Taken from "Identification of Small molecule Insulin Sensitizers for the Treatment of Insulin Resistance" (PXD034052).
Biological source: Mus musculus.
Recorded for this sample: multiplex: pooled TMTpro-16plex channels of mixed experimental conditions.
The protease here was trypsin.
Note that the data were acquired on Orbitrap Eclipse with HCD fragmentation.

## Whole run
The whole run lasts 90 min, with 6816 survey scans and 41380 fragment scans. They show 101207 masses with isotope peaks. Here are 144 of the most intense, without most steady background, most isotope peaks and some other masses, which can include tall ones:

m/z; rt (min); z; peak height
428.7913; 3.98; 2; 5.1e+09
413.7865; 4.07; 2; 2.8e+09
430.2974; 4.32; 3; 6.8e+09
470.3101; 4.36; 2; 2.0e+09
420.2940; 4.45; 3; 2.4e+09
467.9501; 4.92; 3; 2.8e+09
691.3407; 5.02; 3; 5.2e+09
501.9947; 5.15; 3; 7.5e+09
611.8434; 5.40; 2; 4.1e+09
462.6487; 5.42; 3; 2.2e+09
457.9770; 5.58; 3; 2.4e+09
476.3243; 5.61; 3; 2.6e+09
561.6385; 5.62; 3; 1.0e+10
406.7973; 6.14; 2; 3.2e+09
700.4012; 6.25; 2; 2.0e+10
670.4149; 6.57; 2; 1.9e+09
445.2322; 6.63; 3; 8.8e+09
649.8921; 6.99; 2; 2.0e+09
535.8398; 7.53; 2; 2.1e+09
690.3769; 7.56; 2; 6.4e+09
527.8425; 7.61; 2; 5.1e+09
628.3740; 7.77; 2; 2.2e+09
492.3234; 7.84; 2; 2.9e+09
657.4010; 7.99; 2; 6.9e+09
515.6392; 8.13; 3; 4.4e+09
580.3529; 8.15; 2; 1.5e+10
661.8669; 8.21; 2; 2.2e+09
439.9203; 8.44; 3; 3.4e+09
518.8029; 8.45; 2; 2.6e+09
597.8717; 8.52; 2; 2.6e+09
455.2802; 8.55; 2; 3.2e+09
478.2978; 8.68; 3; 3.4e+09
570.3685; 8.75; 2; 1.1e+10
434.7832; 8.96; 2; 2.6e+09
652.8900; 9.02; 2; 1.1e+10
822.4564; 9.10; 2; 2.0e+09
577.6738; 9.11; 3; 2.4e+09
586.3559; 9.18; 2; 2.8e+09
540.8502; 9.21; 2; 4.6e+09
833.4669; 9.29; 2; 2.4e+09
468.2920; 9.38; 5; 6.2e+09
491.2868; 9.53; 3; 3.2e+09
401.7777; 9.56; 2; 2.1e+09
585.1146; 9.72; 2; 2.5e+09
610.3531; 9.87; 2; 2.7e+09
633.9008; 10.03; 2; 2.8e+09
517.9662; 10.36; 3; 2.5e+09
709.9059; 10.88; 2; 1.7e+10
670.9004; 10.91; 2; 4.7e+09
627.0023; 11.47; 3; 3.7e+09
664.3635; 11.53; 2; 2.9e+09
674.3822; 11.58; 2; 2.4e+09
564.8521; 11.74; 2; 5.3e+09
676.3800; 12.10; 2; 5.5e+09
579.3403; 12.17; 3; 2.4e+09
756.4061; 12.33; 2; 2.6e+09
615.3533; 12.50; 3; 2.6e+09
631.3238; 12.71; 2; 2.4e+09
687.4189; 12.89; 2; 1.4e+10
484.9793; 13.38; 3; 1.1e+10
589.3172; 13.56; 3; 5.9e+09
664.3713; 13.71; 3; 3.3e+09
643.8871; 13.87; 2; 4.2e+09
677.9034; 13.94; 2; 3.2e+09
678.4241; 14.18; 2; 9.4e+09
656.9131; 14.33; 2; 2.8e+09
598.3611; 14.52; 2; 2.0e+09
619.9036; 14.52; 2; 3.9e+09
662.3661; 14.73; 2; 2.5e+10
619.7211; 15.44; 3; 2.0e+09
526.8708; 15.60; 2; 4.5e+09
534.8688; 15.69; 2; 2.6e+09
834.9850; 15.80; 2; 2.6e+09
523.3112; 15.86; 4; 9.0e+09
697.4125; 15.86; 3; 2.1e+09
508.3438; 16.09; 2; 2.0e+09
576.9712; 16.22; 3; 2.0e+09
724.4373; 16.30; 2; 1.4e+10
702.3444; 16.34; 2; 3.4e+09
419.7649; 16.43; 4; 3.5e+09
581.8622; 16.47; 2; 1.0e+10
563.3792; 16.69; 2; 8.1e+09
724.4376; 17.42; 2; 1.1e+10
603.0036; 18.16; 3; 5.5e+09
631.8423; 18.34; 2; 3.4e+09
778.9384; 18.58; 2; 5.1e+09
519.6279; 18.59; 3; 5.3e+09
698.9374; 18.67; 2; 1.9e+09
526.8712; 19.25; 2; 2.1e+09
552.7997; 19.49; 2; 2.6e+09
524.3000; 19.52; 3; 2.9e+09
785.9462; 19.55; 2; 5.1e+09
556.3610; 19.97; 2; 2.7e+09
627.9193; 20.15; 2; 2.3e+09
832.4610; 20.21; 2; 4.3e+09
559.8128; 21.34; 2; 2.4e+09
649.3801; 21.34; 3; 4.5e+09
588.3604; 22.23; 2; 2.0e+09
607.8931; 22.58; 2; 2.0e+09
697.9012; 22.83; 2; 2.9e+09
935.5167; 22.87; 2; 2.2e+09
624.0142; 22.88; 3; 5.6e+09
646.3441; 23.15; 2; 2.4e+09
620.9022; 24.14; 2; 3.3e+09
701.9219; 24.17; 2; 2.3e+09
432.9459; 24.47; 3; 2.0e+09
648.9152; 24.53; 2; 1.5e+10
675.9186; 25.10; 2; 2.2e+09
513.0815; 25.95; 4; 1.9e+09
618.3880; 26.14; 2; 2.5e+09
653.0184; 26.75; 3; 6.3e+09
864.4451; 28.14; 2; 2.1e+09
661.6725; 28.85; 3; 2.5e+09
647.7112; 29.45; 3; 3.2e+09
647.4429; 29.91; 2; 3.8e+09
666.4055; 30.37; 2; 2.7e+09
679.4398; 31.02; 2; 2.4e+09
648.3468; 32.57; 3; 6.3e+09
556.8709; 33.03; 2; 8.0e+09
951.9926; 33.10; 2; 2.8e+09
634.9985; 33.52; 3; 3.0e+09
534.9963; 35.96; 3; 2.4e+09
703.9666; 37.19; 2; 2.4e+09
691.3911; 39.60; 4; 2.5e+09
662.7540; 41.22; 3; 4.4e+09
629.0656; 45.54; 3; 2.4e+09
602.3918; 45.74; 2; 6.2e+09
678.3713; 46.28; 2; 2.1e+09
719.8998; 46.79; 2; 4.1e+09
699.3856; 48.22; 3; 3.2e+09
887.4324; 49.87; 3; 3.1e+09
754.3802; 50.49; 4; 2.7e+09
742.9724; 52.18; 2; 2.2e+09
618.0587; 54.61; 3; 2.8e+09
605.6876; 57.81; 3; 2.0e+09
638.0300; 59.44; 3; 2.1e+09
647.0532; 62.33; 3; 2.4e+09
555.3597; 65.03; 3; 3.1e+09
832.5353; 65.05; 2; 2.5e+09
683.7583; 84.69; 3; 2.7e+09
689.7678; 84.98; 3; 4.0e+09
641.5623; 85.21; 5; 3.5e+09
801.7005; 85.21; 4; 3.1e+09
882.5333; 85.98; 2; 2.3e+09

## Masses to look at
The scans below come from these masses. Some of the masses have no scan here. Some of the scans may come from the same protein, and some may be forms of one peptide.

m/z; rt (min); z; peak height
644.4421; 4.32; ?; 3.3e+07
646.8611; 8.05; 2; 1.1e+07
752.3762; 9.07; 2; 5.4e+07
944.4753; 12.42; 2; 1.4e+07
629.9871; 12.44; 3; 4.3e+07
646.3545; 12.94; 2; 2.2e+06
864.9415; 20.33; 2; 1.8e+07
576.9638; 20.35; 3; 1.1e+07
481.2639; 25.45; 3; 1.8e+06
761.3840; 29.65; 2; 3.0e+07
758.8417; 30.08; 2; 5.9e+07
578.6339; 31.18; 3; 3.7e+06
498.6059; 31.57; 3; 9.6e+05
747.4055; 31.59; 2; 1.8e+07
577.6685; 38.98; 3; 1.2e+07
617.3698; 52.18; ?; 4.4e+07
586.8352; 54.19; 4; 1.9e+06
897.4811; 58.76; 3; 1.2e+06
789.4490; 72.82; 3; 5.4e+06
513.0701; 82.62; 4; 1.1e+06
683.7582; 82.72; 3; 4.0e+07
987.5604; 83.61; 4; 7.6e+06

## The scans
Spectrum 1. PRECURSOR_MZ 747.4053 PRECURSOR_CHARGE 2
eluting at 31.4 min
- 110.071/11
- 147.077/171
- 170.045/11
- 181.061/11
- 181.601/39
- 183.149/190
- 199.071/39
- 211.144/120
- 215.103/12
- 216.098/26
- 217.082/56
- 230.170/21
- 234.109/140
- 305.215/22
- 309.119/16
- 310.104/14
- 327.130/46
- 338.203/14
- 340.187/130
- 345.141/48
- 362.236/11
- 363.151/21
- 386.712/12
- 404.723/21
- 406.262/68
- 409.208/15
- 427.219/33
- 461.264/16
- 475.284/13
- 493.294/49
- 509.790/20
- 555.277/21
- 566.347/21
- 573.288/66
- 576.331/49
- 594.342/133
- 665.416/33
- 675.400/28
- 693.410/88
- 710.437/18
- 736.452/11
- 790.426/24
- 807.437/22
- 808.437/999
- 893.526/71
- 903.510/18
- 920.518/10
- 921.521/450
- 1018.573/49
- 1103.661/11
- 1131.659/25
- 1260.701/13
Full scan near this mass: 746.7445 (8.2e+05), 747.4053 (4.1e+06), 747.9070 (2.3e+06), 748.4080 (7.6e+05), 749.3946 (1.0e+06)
Ion assignments:
- y1, 147.077
- int. LP-CO, 183.149
- int. LP, 211.144
- int. VD, 215.103
- y2-H2O, 216.098
- y2-NH3, 217.082
- y2, 234.109
- tag ion, 305.215
- int. PIE, 340.187
- y3-H2O, 345.141
- y3, 363.151
- b1, 406.262
- int. PIES, 427.219
- b2-H2O, 475.284
- b2, 493.294
- y5-H2O, 555.277
- a3, 566.347
- y5, 573.288
- b3-H2O, 576.331
- b3, 594.342
- a4, 665.416
- b4-H2O, 675.400
- b4, 693.410
- b5-H2O, 790.426
- b5, 808.437
- a6, 893.526
- b6-H2O, 903.510
- b6, 921.521
- b7, 1018.573
- a8, 1103.661
- b8, 1131.659
- b9, 1260.701
Likeliest peptide: (+304.21)-TSTVDLPIESQ (99%)
Source protein: a variant or close relative of Heat shock 70 kDa protein 4 (Hspa4, Q61316)

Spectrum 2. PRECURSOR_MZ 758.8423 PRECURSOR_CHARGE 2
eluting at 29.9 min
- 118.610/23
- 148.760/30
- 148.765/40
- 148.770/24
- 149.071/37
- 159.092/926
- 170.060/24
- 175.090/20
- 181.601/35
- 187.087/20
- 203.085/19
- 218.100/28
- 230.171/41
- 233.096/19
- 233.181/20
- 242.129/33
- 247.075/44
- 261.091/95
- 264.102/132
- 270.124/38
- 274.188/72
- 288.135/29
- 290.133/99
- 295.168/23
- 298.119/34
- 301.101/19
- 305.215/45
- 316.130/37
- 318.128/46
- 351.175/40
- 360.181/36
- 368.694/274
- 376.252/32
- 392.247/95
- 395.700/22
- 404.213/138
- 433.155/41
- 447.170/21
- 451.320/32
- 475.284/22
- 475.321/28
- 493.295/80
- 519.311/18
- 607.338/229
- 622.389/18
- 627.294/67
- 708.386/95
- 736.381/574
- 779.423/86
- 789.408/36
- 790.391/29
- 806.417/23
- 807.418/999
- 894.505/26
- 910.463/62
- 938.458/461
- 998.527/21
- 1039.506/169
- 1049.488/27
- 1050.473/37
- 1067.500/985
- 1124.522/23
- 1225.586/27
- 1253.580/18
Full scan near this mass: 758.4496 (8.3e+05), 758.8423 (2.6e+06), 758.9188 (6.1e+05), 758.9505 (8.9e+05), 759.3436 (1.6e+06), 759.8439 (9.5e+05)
Ion assignments:
- W immonium, 159.092
- int. AM-CO, 175.090
- int. AM, 203.085
- int. ME-CO, 233.096
- y2-NH3, 247.075
- int. ME, 261.091
- y2, 264.102
- int. EW-CO, 288.135
- int. WM-CO, 290.133
- int. EW-H2O, 298.119
- tag ion, 305.215
- int. EW, 316.130
- int. WM, 318.128
- b1, 392.247
- y3-NH3, 433.155
- int. MEW, 447.170
- b2-H2O, 475.284
- b2, 493.295
- b3, 607.338
- a4, 708.386
- b4, 736.381
- a5, 779.423
- b5-H2O, 789.408
- b5-NH3, 790.391
- b5, 807.418
- a6, 910.463
- b6, 938.458
- a7, 1039.506
- b7-H2O, 1049.488
- b7-NH3, 1050.473
- b7, 1067.500
- a8, 1225.586
- b8, 1253.580
Likeliest peptide: (+304.21)-STNEAMEWMN (99%)
Source protein: Heat shock 70 kDa protein 4 (Hspa4, Q61316)

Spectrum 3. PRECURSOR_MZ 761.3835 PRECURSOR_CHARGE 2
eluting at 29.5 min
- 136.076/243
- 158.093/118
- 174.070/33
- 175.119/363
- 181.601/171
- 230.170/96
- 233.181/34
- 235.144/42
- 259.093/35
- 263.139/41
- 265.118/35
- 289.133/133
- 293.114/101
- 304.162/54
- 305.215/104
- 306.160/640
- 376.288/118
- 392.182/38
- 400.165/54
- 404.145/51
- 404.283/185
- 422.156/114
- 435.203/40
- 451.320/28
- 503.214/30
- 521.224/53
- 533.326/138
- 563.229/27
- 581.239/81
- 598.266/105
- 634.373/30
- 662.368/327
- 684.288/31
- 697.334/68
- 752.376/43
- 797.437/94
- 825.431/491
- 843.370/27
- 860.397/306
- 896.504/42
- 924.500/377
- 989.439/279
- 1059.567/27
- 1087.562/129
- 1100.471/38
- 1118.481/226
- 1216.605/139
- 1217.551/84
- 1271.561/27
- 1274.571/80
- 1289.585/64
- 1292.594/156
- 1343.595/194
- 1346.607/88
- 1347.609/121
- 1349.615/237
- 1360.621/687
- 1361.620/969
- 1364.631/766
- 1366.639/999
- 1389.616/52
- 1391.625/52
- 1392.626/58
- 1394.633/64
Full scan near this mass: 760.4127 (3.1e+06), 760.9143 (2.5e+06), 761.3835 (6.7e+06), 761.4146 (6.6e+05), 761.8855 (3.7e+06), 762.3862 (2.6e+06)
Ion assignments:
- Y immonium, 136.076
- y1-NH3, 158.093
- y1, 175.119
- int. YV-CO, 235.144
- int. EE, 259.093
- int. YV, 263.139
- int. EY-CO, 265.118
- y2-NH3, 289.133
- int. EY, 293.114
- tag ion, 305.215
- y2, 306.160
- a1, 376.288
- int. EYV, 392.182
- int. EEY-H2O, 404.145
- b1, 404.283
- int. EEY, 422.156
- y3, 435.203
- int. EEYV, 521.224
- b2, 533.326
- y4-NH3, 581.239
- y4, 598.266
- a3, 634.373
- b3, 662.368
- y5, 697.334
- p-H2O^2, 752.376
- a4, 797.437
- b4, 825.431
- y6-NH3, 843.370
- y6, 860.397
- a5, 896.504
- b5, 924.500
- y7, 989.439
- a6, 1059.567
- b6, 1087.562
- y8-H2O, 1100.471
- y8, 1118.481
- b7, 1216.605
Likeliest peptide: (+304.21)-VEEYVYEMR (99%)
Source protein: Heat shock 70 kDa protein 4 (Hspa4, Q61316)

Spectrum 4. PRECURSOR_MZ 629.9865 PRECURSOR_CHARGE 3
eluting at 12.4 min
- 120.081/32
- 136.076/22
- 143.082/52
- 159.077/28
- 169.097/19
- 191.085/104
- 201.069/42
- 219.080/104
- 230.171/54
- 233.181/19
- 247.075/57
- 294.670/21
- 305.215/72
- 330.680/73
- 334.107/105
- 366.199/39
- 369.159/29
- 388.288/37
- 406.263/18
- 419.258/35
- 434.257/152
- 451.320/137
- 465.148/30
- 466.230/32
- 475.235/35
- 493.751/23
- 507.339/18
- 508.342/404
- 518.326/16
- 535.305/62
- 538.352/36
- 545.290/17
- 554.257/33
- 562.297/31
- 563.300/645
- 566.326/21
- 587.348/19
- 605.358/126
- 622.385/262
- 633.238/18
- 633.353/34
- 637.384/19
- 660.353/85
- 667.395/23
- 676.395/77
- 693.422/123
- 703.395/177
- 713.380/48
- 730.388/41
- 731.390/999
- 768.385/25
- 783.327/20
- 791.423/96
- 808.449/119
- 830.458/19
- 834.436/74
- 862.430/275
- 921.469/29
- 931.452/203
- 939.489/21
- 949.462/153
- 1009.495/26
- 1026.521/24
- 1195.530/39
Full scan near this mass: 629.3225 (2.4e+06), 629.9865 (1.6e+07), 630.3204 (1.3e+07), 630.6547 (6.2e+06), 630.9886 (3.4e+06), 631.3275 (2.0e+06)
Ion assignments:
- int. PA, 169.097
- int. MS-CO, 191.085
- int. MS-H2O, 201.069
- int. MS, 219.080
- int. MD, 247.075
- tag ion, 305.215
- int. SMD, 334.107
- a1, 406.263
- b1, 434.257
- y1, 451.320
- int. MSMD, 465.148
- y2, 508.342
- a2, 535.305
- b2-H2O, 545.290
- b2, 563.300
- y3-NH3, 605.358
- y3, 622.385
- int. PAMSMD, 633.238
- b3, 660.353
- y4-NH3, 676.395
- y4, 693.422
- a4, 703.395
- b4-H2O, 713.380
- b4, 731.390
- y5-NH3, 791.423
- y5, 808.449
- a5, 834.436
- b5, 862.430
- a6, 921.469
- b6-H2O, 931.452
- y6, 939.489
- b6, 949.462
- y7-NH3, 1009.495
- y7, 1026.521
- b8, 1195.530
Likeliest peptide: (+304.21)-EEPAMSMDANGK(+304.21) (99%)
Source protein: Coatomer subunit beta' (Copb2, O55029)

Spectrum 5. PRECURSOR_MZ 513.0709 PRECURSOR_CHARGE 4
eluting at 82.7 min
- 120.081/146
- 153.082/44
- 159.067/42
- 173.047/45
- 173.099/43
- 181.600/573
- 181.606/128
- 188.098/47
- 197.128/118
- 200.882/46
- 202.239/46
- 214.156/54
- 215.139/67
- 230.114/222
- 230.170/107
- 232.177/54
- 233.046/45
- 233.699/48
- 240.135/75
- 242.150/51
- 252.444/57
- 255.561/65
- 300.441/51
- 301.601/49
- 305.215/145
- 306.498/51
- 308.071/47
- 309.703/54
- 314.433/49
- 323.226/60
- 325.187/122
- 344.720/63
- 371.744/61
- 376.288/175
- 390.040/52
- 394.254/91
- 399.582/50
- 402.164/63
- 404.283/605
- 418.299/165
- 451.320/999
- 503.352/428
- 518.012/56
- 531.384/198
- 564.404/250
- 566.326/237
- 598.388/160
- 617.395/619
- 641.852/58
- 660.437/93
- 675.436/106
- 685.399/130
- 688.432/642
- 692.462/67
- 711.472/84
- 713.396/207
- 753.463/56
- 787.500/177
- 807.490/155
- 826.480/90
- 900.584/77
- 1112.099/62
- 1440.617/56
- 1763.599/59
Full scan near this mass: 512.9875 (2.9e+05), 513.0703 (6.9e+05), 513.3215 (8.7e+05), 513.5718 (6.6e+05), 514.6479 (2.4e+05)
Ion assignments:
- int. LT-H2O, 197.128
- int. QI-CO, 214.156
- int. LT, 215.139
- int. TQ, 230.114
- int. QI, 242.150
- tag ion, 305.215
- a1, 376.288
- b1, 404.283
- y1, 451.320
- b2, 503.352
- y2, 564.404
- b3, 617.395
- a4, 660.437
- y3-NH3, 675.436
- b4, 688.432
- y3, 692.462
- b5, 787.500
- y4, 807.490
- b6, 900.584
Likeliest peptide: (+304.21)-VVNAVLTQIDQIK(+304.21) (99%)
Source protein: Pachytene checkpoint protein 2 homolog (Trip13, Q3UA06)

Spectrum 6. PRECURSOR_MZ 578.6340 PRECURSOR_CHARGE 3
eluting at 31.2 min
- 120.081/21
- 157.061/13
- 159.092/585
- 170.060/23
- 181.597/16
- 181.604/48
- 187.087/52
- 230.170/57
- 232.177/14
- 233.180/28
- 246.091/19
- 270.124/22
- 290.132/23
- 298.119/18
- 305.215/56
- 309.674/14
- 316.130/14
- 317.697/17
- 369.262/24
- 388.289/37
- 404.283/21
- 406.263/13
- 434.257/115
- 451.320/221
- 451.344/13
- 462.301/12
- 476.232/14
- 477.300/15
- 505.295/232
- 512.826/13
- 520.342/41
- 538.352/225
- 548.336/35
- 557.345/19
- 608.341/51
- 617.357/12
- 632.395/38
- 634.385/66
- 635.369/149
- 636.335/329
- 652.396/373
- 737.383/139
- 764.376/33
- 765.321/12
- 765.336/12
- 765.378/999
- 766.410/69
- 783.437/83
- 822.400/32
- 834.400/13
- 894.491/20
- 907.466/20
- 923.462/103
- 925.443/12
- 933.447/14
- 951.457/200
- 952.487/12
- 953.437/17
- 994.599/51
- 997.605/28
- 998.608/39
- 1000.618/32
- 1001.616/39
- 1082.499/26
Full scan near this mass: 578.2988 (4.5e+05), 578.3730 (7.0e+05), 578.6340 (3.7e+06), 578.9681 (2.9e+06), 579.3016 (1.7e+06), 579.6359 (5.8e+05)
Ion assignments:
- W immonium, 159.092
- int. MN, 246.091
- int. EW-H2O, 298.119
- tag ion, 305.215
- int. EW, 316.130
- y3-H2O^2, 317.697
- a1, 406.263
- b1, 434.257
- y1, 451.320
- a2, 477.300
- b2, 505.295
- y2-H2O, 520.342
- y2, 538.352
- a3, 608.341
- y3-H2O, 634.385
- y3-NH3, 635.369
- b3, 636.335
- y3, 652.396
- a4, 737.383
- b4, 765.378
- y4-NH3, 766.410
- y4, 783.437
- a5, 923.462
- b5-H2O, 933.447
- b5, 951.457
- y5-NH3, 952.487
- b6, 1082.499
Likeliest peptide: (+304.21)-EAMEWMNSK(+304.21) (99%)
Source protein: Heat shock 70 kDa protein 4 (Hspa4, Q61316)

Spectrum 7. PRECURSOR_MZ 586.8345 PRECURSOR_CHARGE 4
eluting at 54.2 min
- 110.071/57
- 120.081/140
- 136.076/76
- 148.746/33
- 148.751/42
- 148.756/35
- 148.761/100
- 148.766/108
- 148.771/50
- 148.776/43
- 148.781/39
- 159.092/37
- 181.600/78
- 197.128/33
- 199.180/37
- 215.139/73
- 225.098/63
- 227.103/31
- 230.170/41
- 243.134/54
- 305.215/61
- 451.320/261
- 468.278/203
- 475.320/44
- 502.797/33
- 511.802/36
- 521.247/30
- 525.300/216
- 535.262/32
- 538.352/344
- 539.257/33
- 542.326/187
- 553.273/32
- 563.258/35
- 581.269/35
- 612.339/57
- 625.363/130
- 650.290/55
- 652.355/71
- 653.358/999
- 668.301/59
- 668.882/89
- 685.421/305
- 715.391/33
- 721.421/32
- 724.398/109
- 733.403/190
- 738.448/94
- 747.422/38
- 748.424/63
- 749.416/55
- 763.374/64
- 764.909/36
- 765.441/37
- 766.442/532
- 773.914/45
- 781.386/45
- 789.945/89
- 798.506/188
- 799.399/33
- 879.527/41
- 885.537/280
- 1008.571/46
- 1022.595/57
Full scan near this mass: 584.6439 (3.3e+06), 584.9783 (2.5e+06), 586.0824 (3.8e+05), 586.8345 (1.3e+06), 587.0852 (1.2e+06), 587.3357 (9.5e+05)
Ion assignments:
- H immonium, 110.071
- F immonium, 120.081
- Y immonium, 136.076
- int. IE-CO, 215.139
- int. SH, 225.098
- int. IE, 243.134
- tag ion, 305.215
- y1, 451.320
- b1, 468.278
- y6-H2O^2, 502.797
- y6^2, 511.802
- b2, 525.300
- y2, 538.352
- y8^2, 612.339
- a3, 625.363
- b3, 653.358
- y9^2, 668.882
- y3, 685.421
- y10-H2O^2, 724.398
- y10^2, 733.403
- a4, 738.448
- b4-NH3, 749.416
- b11-H2O^2, 764.909
- b4, 766.442
- b11^2, 773.914
- y11^2, 789.945
- y4, 798.506
- b5, 879.527
- y5, 885.537
- b6, 1008.571
- y6, 1022.595
Likeliest peptide: (+304.21)-YGQLIEINSHSLFSK(+304.21) (99%)
Source protein: Pachytene checkpoint protein 2 homolog (Trip13, Q3UA06)

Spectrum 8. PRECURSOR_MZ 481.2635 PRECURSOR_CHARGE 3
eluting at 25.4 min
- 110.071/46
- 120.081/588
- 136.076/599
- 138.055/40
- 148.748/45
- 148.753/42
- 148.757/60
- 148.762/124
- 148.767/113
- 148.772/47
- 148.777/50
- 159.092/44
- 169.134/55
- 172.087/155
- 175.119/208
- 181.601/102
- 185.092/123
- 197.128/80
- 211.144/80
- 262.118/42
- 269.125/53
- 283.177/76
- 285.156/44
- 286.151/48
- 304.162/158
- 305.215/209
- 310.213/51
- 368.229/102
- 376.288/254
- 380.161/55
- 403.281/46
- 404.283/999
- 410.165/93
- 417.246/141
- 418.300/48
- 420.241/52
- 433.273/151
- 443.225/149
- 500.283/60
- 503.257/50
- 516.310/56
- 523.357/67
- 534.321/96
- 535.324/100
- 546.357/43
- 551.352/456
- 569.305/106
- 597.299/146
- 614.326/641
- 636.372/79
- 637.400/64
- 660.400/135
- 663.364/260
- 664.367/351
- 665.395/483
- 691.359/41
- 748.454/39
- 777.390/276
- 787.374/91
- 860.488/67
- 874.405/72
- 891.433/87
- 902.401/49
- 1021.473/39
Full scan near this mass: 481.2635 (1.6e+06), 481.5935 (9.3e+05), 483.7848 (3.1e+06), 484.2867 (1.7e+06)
Ion assignments:
- F immonium, 120.081
- Y immonium, 136.076
- int. T(-18.01)L-CO, 169.134
- y1, 175.119
- int. T(-18.01)L, 197.128
- int. FN, 262.118
- y2-H2O, 286.151
- y2, 304.162
- tag ion, 305.215
- a1, 376.288
- b1, 404.283
- y3, 417.246
- y4, 500.283
- a2, 523.357
- b2, 551.352
- y5-NH3, 597.299
- y5, 614.326
- a3, 637.400
- b3, 665.395
- y6, 777.390
- y7-NH3, 874.405
- y7, 891.433
- y8-NH3, 1021.473
Likeliest peptide: (+304.21)-VFNYNT(-18.01)LER (90%)
Source protein: Coatomer subunit beta' (Copb2, O55029)

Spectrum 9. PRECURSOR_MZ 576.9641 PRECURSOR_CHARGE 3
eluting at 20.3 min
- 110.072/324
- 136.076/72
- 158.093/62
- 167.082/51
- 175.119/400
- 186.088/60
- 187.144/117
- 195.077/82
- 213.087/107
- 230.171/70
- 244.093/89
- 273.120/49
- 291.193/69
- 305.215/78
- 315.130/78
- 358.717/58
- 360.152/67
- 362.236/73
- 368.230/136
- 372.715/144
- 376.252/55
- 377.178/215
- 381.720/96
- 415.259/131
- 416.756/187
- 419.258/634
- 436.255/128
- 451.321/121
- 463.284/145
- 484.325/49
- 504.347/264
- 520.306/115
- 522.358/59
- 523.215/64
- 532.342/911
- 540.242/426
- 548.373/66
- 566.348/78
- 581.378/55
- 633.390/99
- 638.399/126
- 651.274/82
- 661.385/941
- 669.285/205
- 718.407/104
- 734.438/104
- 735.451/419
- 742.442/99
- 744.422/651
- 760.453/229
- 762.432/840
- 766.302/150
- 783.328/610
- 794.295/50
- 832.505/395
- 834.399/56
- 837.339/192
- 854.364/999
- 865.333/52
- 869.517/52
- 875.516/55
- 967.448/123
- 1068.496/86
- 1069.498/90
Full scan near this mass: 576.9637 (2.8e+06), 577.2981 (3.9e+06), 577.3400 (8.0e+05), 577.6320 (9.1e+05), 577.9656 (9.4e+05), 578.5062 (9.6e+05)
Ion assignments:
- Y immonium, 136.076
- y1-NH3, 158.093
- y1, 175.119
- int. AN, 186.088
- int. NE, 244.093
- y2-NH3, 273.120
- tag ion, 305.215
- int. ANE, 315.130
- y3-NH3, 360.152
- b1, 362.236
- y3, 377.178
- b2, 419.258
- a3, 504.347
- y4-NH3, 523.215
- b3, 532.342
- y4, 540.242
- a4, 633.390
- y5-H2O, 651.274
- b4, 661.385
- y5, 669.285
- a5, 734.438
- b5-H2O, 744.422
- b5, 762.432
- y6-NH3, 766.302
- y6, 783.328
- y7-NH3, 837.339
- y7, 854.364
- b6, 875.516
- y8, 967.448
- y9, 1068.496
- y9 13C, 1069.498
Likeliest peptide: (+304.21)-GGIETIANEYSDR (99%)
Source protein: Heat shock 70 kDa protein 4 (Hspa4, Q61316) (or a close relative)

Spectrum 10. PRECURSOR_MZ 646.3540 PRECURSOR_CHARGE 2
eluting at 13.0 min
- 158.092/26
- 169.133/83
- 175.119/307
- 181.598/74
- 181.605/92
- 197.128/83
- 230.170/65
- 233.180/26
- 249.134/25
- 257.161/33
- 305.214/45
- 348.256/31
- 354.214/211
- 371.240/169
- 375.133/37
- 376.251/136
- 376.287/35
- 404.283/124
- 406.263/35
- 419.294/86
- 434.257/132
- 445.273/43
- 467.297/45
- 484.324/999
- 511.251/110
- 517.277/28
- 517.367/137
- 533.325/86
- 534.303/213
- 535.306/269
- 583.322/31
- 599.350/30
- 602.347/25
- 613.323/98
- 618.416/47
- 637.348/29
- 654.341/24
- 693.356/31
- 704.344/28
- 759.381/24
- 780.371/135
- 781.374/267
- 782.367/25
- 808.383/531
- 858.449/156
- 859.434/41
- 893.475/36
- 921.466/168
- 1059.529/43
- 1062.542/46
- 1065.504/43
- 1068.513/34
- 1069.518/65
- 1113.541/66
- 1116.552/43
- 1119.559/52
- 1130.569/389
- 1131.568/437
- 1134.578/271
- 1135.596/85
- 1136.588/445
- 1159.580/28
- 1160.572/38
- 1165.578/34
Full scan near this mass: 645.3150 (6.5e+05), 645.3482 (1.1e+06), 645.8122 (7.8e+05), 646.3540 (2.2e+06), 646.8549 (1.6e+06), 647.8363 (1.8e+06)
Ion assignments:
- y1-NH3, 158.092
- y1, 175.119
- y2-NH3, 257.161
- tag ion, 305.214
- y3-NH3, 354.214
- y3, 371.240
- int. VC(+57.02)D, 375.133
- a1, 406.263
- b1, 434.257
- y4-NH3, 467.297
- y4, 484.324
- b2, 533.325
- y5, 599.350
- p-H2O^2, 637.348
- b3, 693.356
- y6, 759.381
- b4, 808.383
- y7, 858.449
- a5, 893.475
- b5, 921.466
Likeliest peptide: (+304.21)-EVC(+57.02)DLPVR (99%)
Source protein: Coatomer subunit beta' (Copb2, O55029)

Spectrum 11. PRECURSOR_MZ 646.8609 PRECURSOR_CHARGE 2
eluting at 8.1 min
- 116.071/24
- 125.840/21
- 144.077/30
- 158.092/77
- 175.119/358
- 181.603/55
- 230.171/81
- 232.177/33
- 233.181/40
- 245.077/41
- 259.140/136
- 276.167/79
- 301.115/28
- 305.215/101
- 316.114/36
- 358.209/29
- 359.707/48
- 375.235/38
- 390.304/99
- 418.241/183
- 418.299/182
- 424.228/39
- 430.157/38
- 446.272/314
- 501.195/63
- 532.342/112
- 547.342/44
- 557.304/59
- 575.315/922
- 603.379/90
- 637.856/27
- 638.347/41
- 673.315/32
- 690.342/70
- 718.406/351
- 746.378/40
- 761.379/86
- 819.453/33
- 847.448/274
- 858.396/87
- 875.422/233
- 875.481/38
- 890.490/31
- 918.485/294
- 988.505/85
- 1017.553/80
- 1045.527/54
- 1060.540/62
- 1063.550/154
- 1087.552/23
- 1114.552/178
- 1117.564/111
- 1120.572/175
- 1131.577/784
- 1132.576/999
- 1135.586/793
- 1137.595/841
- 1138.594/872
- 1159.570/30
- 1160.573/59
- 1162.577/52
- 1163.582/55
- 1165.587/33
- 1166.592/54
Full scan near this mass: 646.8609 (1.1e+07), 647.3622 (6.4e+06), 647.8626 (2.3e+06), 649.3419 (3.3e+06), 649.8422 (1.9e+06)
Ion assignments:
- y1-NH3, 158.092
- y1, 175.119
- y2-NH3, 259.140
- y2, 276.167
- int. NAD, 301.115
- tag ion, 305.215
- int. ADE, 316.114
- y3-NH3, 358.209
- y3, 375.235
- a1, 390.304
- b1, 418.299
- int. NADE, 430.157
- y4, 446.272
- b2, 532.342
- y5-H2O, 557.304
- y5, 575.315
- b3, 603.379
- p-H2O^2, 637.856
- p-NH3^2, 638.347
- y6-NH3, 673.315
- y6, 690.342
- b4, 718.406
- y7, 761.379
- a5, 819.453
- b5, 847.448
- y8-NH3, 858.396
- y8, 875.422
- a6, 890.490
- b6, 918.485
- b7, 1017.553
Likeliest peptide: (+304.21)-LNADEAVTR (99%)
Source protein: Heat shock 70 kDa protein 4 (Hspa4, Q61316)

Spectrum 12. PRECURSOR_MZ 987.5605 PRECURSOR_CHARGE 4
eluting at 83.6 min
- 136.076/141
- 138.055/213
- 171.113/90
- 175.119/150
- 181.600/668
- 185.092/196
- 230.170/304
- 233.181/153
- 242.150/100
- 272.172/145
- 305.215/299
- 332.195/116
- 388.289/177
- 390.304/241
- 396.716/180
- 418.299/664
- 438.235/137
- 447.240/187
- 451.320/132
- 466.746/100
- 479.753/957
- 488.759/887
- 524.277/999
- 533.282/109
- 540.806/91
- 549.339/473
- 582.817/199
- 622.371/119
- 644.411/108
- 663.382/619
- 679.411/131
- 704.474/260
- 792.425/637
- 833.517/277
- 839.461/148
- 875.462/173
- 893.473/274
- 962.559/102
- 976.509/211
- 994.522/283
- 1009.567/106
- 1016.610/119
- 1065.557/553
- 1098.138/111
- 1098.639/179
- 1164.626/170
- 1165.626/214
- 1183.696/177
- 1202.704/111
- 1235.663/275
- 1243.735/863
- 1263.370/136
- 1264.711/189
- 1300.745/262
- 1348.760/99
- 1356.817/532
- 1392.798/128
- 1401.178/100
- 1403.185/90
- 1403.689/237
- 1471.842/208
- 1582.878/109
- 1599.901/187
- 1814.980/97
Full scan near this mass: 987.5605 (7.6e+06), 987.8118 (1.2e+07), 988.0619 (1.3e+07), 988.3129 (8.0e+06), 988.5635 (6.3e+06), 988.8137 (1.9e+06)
Ion assignments:
- Y immonium, 136.076
- int. AV, 171.113
- y1, 175.119
- int. AVA, 242.150
- y2, 272.172
- tag ion, 305.215
- a1, 390.304
- b1, 418.299
- b2, 549.339
- y8^2, 622.371
- b3, 663.382
- y3, 704.474
- b4, 792.425
- y4, 833.517
- int. YK(+304.21)QD, 839.461
- b5-H2O, 875.462
- b5, 893.473
- y5, 962.559
- b6-H2O, 976.509
- b6, 994.522
- y12^2, 1016.610
- b7, 1065.557
- y13^2, 1098.138
- y13^2 13C, 1098.639
- b8, 1164.626
- b8 13C, 1165.626
- b9, 1235.663
- y8, 1243.735
- y9, 1356.817
- y10, 1471.842
- y11, 1599.901
Likeliest peptide: (+304.21)-LMNETTAVALAYGIYK(+304.21)QDLPALEEK(+304.21)PR (99%)
Source protein: Heat shock 70 kDa protein 4 (Hspa4, Q61316)

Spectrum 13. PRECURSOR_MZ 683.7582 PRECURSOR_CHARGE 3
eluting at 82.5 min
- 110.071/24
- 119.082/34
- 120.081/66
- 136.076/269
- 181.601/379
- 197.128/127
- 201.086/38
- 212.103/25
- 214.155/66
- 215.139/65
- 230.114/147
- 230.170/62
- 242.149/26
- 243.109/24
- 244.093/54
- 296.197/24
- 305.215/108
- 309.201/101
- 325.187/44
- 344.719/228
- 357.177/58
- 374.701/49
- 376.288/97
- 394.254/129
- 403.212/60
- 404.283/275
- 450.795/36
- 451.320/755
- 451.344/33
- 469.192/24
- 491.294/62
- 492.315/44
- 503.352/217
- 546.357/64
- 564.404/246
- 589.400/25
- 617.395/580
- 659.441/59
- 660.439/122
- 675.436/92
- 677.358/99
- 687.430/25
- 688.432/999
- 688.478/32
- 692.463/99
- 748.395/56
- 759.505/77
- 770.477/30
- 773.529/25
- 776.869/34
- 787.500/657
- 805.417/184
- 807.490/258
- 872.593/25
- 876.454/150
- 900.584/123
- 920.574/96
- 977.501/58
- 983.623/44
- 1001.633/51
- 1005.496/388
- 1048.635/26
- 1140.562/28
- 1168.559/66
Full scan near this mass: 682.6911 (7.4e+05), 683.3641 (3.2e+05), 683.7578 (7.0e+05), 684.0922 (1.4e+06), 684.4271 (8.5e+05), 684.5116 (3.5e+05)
Same neutral mass as scan 5, in a different charge state and at about the same time. Shared peaks include that scan's b3, b4, b5, b6, y1, y2, y3 and y4.
Ion assignments:
- int. LT-H2O, 197.128
- int. TQ-H2O, 212.103
- int. QI-CO, 214.155
- int. LT, 215.139
- int. TQ, 230.114
- int. QI, 242.149
- int. DQ, 244.093
- tag ion, 305.215
- int. QID, 357.177
- a1, 376.288
- b1, 404.283
- y1, 451.320
- b2, 503.352
- y2, 564.404
- a3, 589.400
- b3, 617.395
- a4, 660.439
- y3-NH3, 675.436
- b4, 688.432
- y3, 692.463
- a5, 759.505
- b5-NH3, 770.477
- b5, 787.500
- y4, 807.490
- a6, 872.593
- b6, 900.584
- y5, 920.574
- b7-H2O, 983.623
- b7, 1001.633
- y6, 1048.635
Likeliest peptide: (+304.21)-VVNAVLTQIDQIK(+304.21) (99%)
Source protein: Pachytene checkpoint protein 2 homolog (Trip13, Q3UA06)

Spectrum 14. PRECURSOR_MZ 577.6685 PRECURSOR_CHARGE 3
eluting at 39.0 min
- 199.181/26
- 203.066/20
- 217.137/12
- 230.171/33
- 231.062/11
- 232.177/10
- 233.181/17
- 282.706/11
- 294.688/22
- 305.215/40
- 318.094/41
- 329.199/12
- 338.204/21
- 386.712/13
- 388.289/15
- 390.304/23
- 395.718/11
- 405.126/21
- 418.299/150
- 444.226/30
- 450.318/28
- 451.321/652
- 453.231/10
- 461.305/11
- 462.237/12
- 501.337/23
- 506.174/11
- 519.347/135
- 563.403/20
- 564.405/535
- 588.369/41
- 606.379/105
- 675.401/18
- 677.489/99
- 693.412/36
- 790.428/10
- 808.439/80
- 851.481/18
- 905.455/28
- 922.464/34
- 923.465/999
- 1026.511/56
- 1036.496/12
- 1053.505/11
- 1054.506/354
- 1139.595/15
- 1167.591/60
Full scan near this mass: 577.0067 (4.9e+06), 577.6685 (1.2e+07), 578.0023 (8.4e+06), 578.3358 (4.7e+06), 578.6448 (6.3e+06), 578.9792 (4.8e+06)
Ion assignments:
- int. SD, 203.066
- int. DD, 231.062
- y2^2, 282.706
- tag ion, 305.215
- int. SDD, 318.094
- a1, 390.304
- int. SSDD, 405.126
- b1, 418.299
- y1, 451.321
- b2-H2O, 501.337
- b2, 519.347
- y2, 564.405
- b3-H2O, 588.369
- b3, 606.379
- b4-H2O, 675.401
- y3, 677.489
- b4, 693.412
- b5-H2O, 790.428
- b5, 808.439
- b6-H2O, 905.455
- b6, 923.465
- a7, 1026.511
- b7-H2O, 1036.496
- b7, 1054.506
- a8, 1139.595
- b8, 1167.591
Likeliest peptide: (+304.21)-LTSSDDMLIK(+304.21) (99%)
Source protein: Coatomer subunit beta' (Copb2, O55029)

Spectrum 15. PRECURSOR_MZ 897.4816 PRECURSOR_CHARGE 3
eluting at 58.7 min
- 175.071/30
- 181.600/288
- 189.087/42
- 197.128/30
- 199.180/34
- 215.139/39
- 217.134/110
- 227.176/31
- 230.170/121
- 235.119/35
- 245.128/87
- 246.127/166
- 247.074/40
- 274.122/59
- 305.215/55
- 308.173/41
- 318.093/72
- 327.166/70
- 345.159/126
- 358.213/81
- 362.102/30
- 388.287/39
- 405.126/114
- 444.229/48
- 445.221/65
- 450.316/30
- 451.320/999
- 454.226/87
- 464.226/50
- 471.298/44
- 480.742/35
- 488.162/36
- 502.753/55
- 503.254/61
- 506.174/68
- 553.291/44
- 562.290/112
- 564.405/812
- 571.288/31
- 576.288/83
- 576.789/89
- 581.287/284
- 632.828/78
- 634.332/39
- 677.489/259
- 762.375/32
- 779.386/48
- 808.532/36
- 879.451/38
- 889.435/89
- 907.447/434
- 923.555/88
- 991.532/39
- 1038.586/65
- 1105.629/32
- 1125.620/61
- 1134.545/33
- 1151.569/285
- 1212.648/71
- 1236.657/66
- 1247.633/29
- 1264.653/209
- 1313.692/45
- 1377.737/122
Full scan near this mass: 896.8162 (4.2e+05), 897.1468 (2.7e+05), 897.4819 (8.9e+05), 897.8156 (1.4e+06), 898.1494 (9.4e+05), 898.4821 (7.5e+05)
Relative to scan 14, the neutral mass is about 959.44 Da heavier. Shared peaks include that scan's y1, y2 and y3. Shifted by that mass: that scan's b1 to 1377.737 (b12 here).
Ion assignments:
- int. SS, 175.071
- int. TS, 189.087
- int. LT-H2O, 197.128
- int. IL-CO, 199.180
- int. LT, 215.139
- int. PF-CO, 217.134
- int. IL, 227.176
- int. HP, 235.119
- int. PF, 245.128
- a2, 246.127
- int. DM, 247.074
- b2, 274.122
- tag ion, 305.215
- int. AVH, 308.173
- int. SDD, 318.093
- int. PTQ, 327.166
- b3, 345.159
- int. PFI, 358.213
- int. DDM, 362.102
- int. SSDD, 405.126
- b4, 444.229
- b8-H2O^2, 445.221
- y1, 451.320
- b8^2, 454.226
- int. HPTQ, 464.226
- int. PFIL, 471.298
- b9^2, 502.753
- b9^2 13C, 503.254
- a5, 553.291
- y2, 564.405
- int. PTQPF, 571.288
- b10^2, 576.288
- b10^2 13C, 576.789
- b5, 581.287
- b11^2, 632.828
- y3, 677.489
- b7, 779.386
- y4, 808.532
- a8, 879.451
- b8-H2O, 889.435
- b8, 907.447
- y5, 923.555
- y6, 1038.586
- y7, 1125.620
- b10-NH3, 1134.545
- b10, 1151.569
- y8, 1212.648
- a11, 1236.657
- b11-NH3, 1247.633
- b11, 1264.653
- y9, 1313.692
- b12, 1377.737
Likeliest peptide: C(+57.02)IAVHPTQPFILTSSDDMLIK(+304.21) (99%)
Source protein: Coatomer subunit beta' (Copb2, O55029)

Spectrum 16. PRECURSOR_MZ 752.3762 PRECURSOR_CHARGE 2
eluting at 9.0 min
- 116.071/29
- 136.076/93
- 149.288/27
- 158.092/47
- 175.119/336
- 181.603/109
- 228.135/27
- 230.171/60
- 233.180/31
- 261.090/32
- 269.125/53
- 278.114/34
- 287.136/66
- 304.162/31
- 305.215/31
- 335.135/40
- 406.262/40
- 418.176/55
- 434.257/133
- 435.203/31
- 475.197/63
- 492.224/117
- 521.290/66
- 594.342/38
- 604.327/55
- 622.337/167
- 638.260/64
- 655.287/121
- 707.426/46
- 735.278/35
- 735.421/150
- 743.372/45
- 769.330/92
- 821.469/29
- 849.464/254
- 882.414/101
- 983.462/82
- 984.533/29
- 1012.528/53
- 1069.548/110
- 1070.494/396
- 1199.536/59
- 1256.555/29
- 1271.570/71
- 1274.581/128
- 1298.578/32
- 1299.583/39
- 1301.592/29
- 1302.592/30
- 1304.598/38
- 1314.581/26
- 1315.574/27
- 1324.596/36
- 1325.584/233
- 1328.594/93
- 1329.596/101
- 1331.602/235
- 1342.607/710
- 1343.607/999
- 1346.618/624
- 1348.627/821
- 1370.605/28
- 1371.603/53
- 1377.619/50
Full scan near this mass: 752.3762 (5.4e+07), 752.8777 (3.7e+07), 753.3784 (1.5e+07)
Ion assignments:
- Y immonium, 136.076
- y1-NH3, 158.092
- y1, 175.119
- y2-NH3, 287.136
- y2, 304.162
- tag ion, 305.215
- int. NYG, 335.135
- a1, 406.262
- y3-NH3, 418.176
- b1, 434.257
- y3, 435.203
- y4-NH3, 475.197
- y4, 492.224
- b2, 521.290
- a3, 594.342
- b3-H2O, 604.327
- b3, 622.337
- y5-NH3, 638.260
- y5, 655.287
- a4, 707.426
- b4, 735.421
- p-H2O^2, 743.372
- y6, 769.330
- a5, 821.469
- b5, 849.464
- y7, 882.414
- y8, 983.462
- a6, 984.533
- b6, 1012.528
- b7, 1069.548
- y9, 1070.494
Likeliest peptide: (+304.21)-ESTLNYGMER (99%)
Source protein: Coatomer subunit beta' (Copb2, O55029)

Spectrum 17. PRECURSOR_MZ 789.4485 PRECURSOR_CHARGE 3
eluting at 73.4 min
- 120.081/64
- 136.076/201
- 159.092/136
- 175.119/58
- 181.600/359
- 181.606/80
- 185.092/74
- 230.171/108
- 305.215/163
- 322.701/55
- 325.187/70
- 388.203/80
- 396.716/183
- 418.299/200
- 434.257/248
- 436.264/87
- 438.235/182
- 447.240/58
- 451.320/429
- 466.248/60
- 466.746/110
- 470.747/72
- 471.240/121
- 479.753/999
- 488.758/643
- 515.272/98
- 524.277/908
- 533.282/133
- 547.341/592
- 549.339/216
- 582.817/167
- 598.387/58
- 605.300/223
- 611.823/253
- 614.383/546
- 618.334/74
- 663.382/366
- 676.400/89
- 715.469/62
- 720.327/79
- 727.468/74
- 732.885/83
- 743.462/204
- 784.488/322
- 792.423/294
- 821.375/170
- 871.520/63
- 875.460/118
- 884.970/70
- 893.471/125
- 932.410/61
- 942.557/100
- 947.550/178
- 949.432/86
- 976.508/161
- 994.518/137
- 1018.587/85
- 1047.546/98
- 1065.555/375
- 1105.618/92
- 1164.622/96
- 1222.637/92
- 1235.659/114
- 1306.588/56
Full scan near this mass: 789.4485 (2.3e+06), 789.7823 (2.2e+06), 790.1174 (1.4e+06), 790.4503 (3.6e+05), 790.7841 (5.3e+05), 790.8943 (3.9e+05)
Against scan 12, the neutral mass is about 1580.89 Da lighter. Shared peaks include that scan's b2, b3, b4, b5, b6, b7, b8 and b9.
Ion assignments:
- Y immonium, 136.076
- tag ion, 305.215
- b1, 418.299
- y1, 451.320
- b2, 549.339
- y2, 614.383
- b3, 663.382
- y3, 727.468
- y4, 784.488
- b4, 792.423
- b5-H2O, 875.460
- b5, 893.471
- y5, 947.550
- b6-H2O, 976.508
- b6, 994.518
- y6, 1018.587
- b7-H2O, 1047.546
- b7, 1065.555
- b8, 1164.622
- b9, 1235.659
Likeliest peptide: (+304.21)-LMNETTAVALAYGIYK(+304.21) (99%)
Source protein: Heat shock 70 kDa protein 4 (Hspa4, Q61316) (or a close relative)

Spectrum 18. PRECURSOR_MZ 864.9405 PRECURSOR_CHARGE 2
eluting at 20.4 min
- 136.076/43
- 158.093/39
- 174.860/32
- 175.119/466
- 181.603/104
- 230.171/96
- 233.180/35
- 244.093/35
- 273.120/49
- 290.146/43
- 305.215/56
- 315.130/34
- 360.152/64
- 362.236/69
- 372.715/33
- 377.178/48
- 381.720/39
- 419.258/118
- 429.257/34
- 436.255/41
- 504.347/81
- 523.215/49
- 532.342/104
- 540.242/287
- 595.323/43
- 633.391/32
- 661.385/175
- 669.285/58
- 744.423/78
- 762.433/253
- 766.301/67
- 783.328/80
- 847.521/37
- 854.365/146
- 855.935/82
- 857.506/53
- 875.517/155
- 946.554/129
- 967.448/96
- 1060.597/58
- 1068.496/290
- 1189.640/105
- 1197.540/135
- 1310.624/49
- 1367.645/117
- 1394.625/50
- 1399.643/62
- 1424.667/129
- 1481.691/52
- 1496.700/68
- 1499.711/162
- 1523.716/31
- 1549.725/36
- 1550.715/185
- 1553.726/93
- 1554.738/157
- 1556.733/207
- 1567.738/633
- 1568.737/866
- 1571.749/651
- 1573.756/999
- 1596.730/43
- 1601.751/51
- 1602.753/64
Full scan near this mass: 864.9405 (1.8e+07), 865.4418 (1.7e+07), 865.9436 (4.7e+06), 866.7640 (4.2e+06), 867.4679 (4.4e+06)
Same neutral mass as scan 9, in a different charge state and at about the same time. Shared peaks include that scan's y1, y3, y4, y5, y6, y7, y8 and y9.
Ion assignments:
- Y immonium, 136.076
- y1-NH3, 158.093
- y1, 175.119
- int. NE, 244.093
- y2-NH3, 273.120
- y2, 290.146
- tag ion, 305.215
- int. ANE, 315.130
- y3-NH3, 360.152
- b1, 362.236
- y3, 377.178
- b2, 419.258
- a3, 504.347
- y4-NH3, 523.215
- b3, 532.342
- y4, 540.242
- a4, 633.391
- b4, 661.385
- y5, 669.285
- b5-H2O, 744.423
- b5, 762.433
- y6-NH3, 766.301
- y6, 783.328
- a6, 847.521
- y7, 854.365
- p-H2O^2, 855.935
- b6-H2O, 857.506
- b6, 875.517
- b7, 946.554
- y8, 967.448
- b8, 1060.597
- y9, 1068.496
- b9, 1189.640
- y10, 1197.540
- y11, 1310.624
- y12, 1367.645
Likeliest peptide: (+304.21)-GGIETIANEYSDR (99%)
Source protein: Heat shock 70 kDa protein 4 (Hspa4, Q61316) (or a close relative)

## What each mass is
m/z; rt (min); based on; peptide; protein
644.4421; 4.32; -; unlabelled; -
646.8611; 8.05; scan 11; (+304.21)-LNADEAVTR; Hspa4
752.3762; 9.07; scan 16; (+304.21)-ESTLNYGMER; Copb2
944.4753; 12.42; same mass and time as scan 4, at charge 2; (+304.21)-EEPAMSMDANGK(+304.21); Copb2
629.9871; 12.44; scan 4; (+304.21)-EEPAMSMDANGK(+304.21); Copb2
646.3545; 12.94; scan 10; (+304.21)-EVC(+57.02)DLPVR; Copb2
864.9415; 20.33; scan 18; (+304.21)-GGIETIANEYSDR; Hspa4 (or a close relative)
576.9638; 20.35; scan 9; (+304.21)-GGIETIANEYSDR; Hspa4 (or a close relative)
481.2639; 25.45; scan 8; (+304.21)-VFNYNT(-18.01)LER; Copb2
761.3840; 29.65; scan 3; (+304.21)-VEEYVYEMR; Hspa4
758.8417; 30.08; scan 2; (+304.21)-STNEAMEWMN; Hspa4
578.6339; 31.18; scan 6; (+304.21)-EAMEWMNSK(+304.21); Hspa4
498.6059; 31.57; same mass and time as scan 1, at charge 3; (+304.21)-TSTVDLPIESQ; a variant or close relative of Hspa4
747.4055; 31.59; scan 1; (+304.21)-TSTVDLPIESQ; a variant or close relative of Hspa4
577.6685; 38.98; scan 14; (+304.21)-LTSSDDMLIK(+304.21); Copb2
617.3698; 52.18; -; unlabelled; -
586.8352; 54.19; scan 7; (+304.21)-YGQLIEINSHSLFSK(+304.21); Trip13
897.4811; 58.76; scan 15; C(+57.02)IAVHPTQPFILTSSDDMLIK(+304.21); Copb2
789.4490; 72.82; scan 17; (+304.21)-LMNETTAVALAYGIYK(+304.21); Hspa4 (or a close relative)
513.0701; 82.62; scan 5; (+304.21)-VVNAVLTQIDQIK(+304.21); Trip13
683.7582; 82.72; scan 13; (+304.21)-VVNAVLTQIDQIK(+304.21); Trip13
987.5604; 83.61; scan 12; (+304.21)-LMNETTAVALAYGIYK(+304.21)QDLPALEEK(+304.21)PR; Hspa4

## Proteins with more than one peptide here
- Scans 1, 2, 3, 6, 9, 11, 12, 17 and 18: 8 peptides of Heat shock 70 kDa protein 4 (Hspa4, Q61316) or of its close relatives.
- Scans 4, 8, 10, 14, 15 and 16: 6 peptides of Coatomer subunit beta' (Copb2, O55029). These scans cover residues 54-61, 83-91, 104-124, 264-273 and 302-313 of its 905 residues.
- Scans 5, 7 and 13: 2 peptides of Pachytene checkpoint protein 2 homolog (Trip13, Q3UA06). These scans cover residues 206-220 and 276-288 of its 432 residues.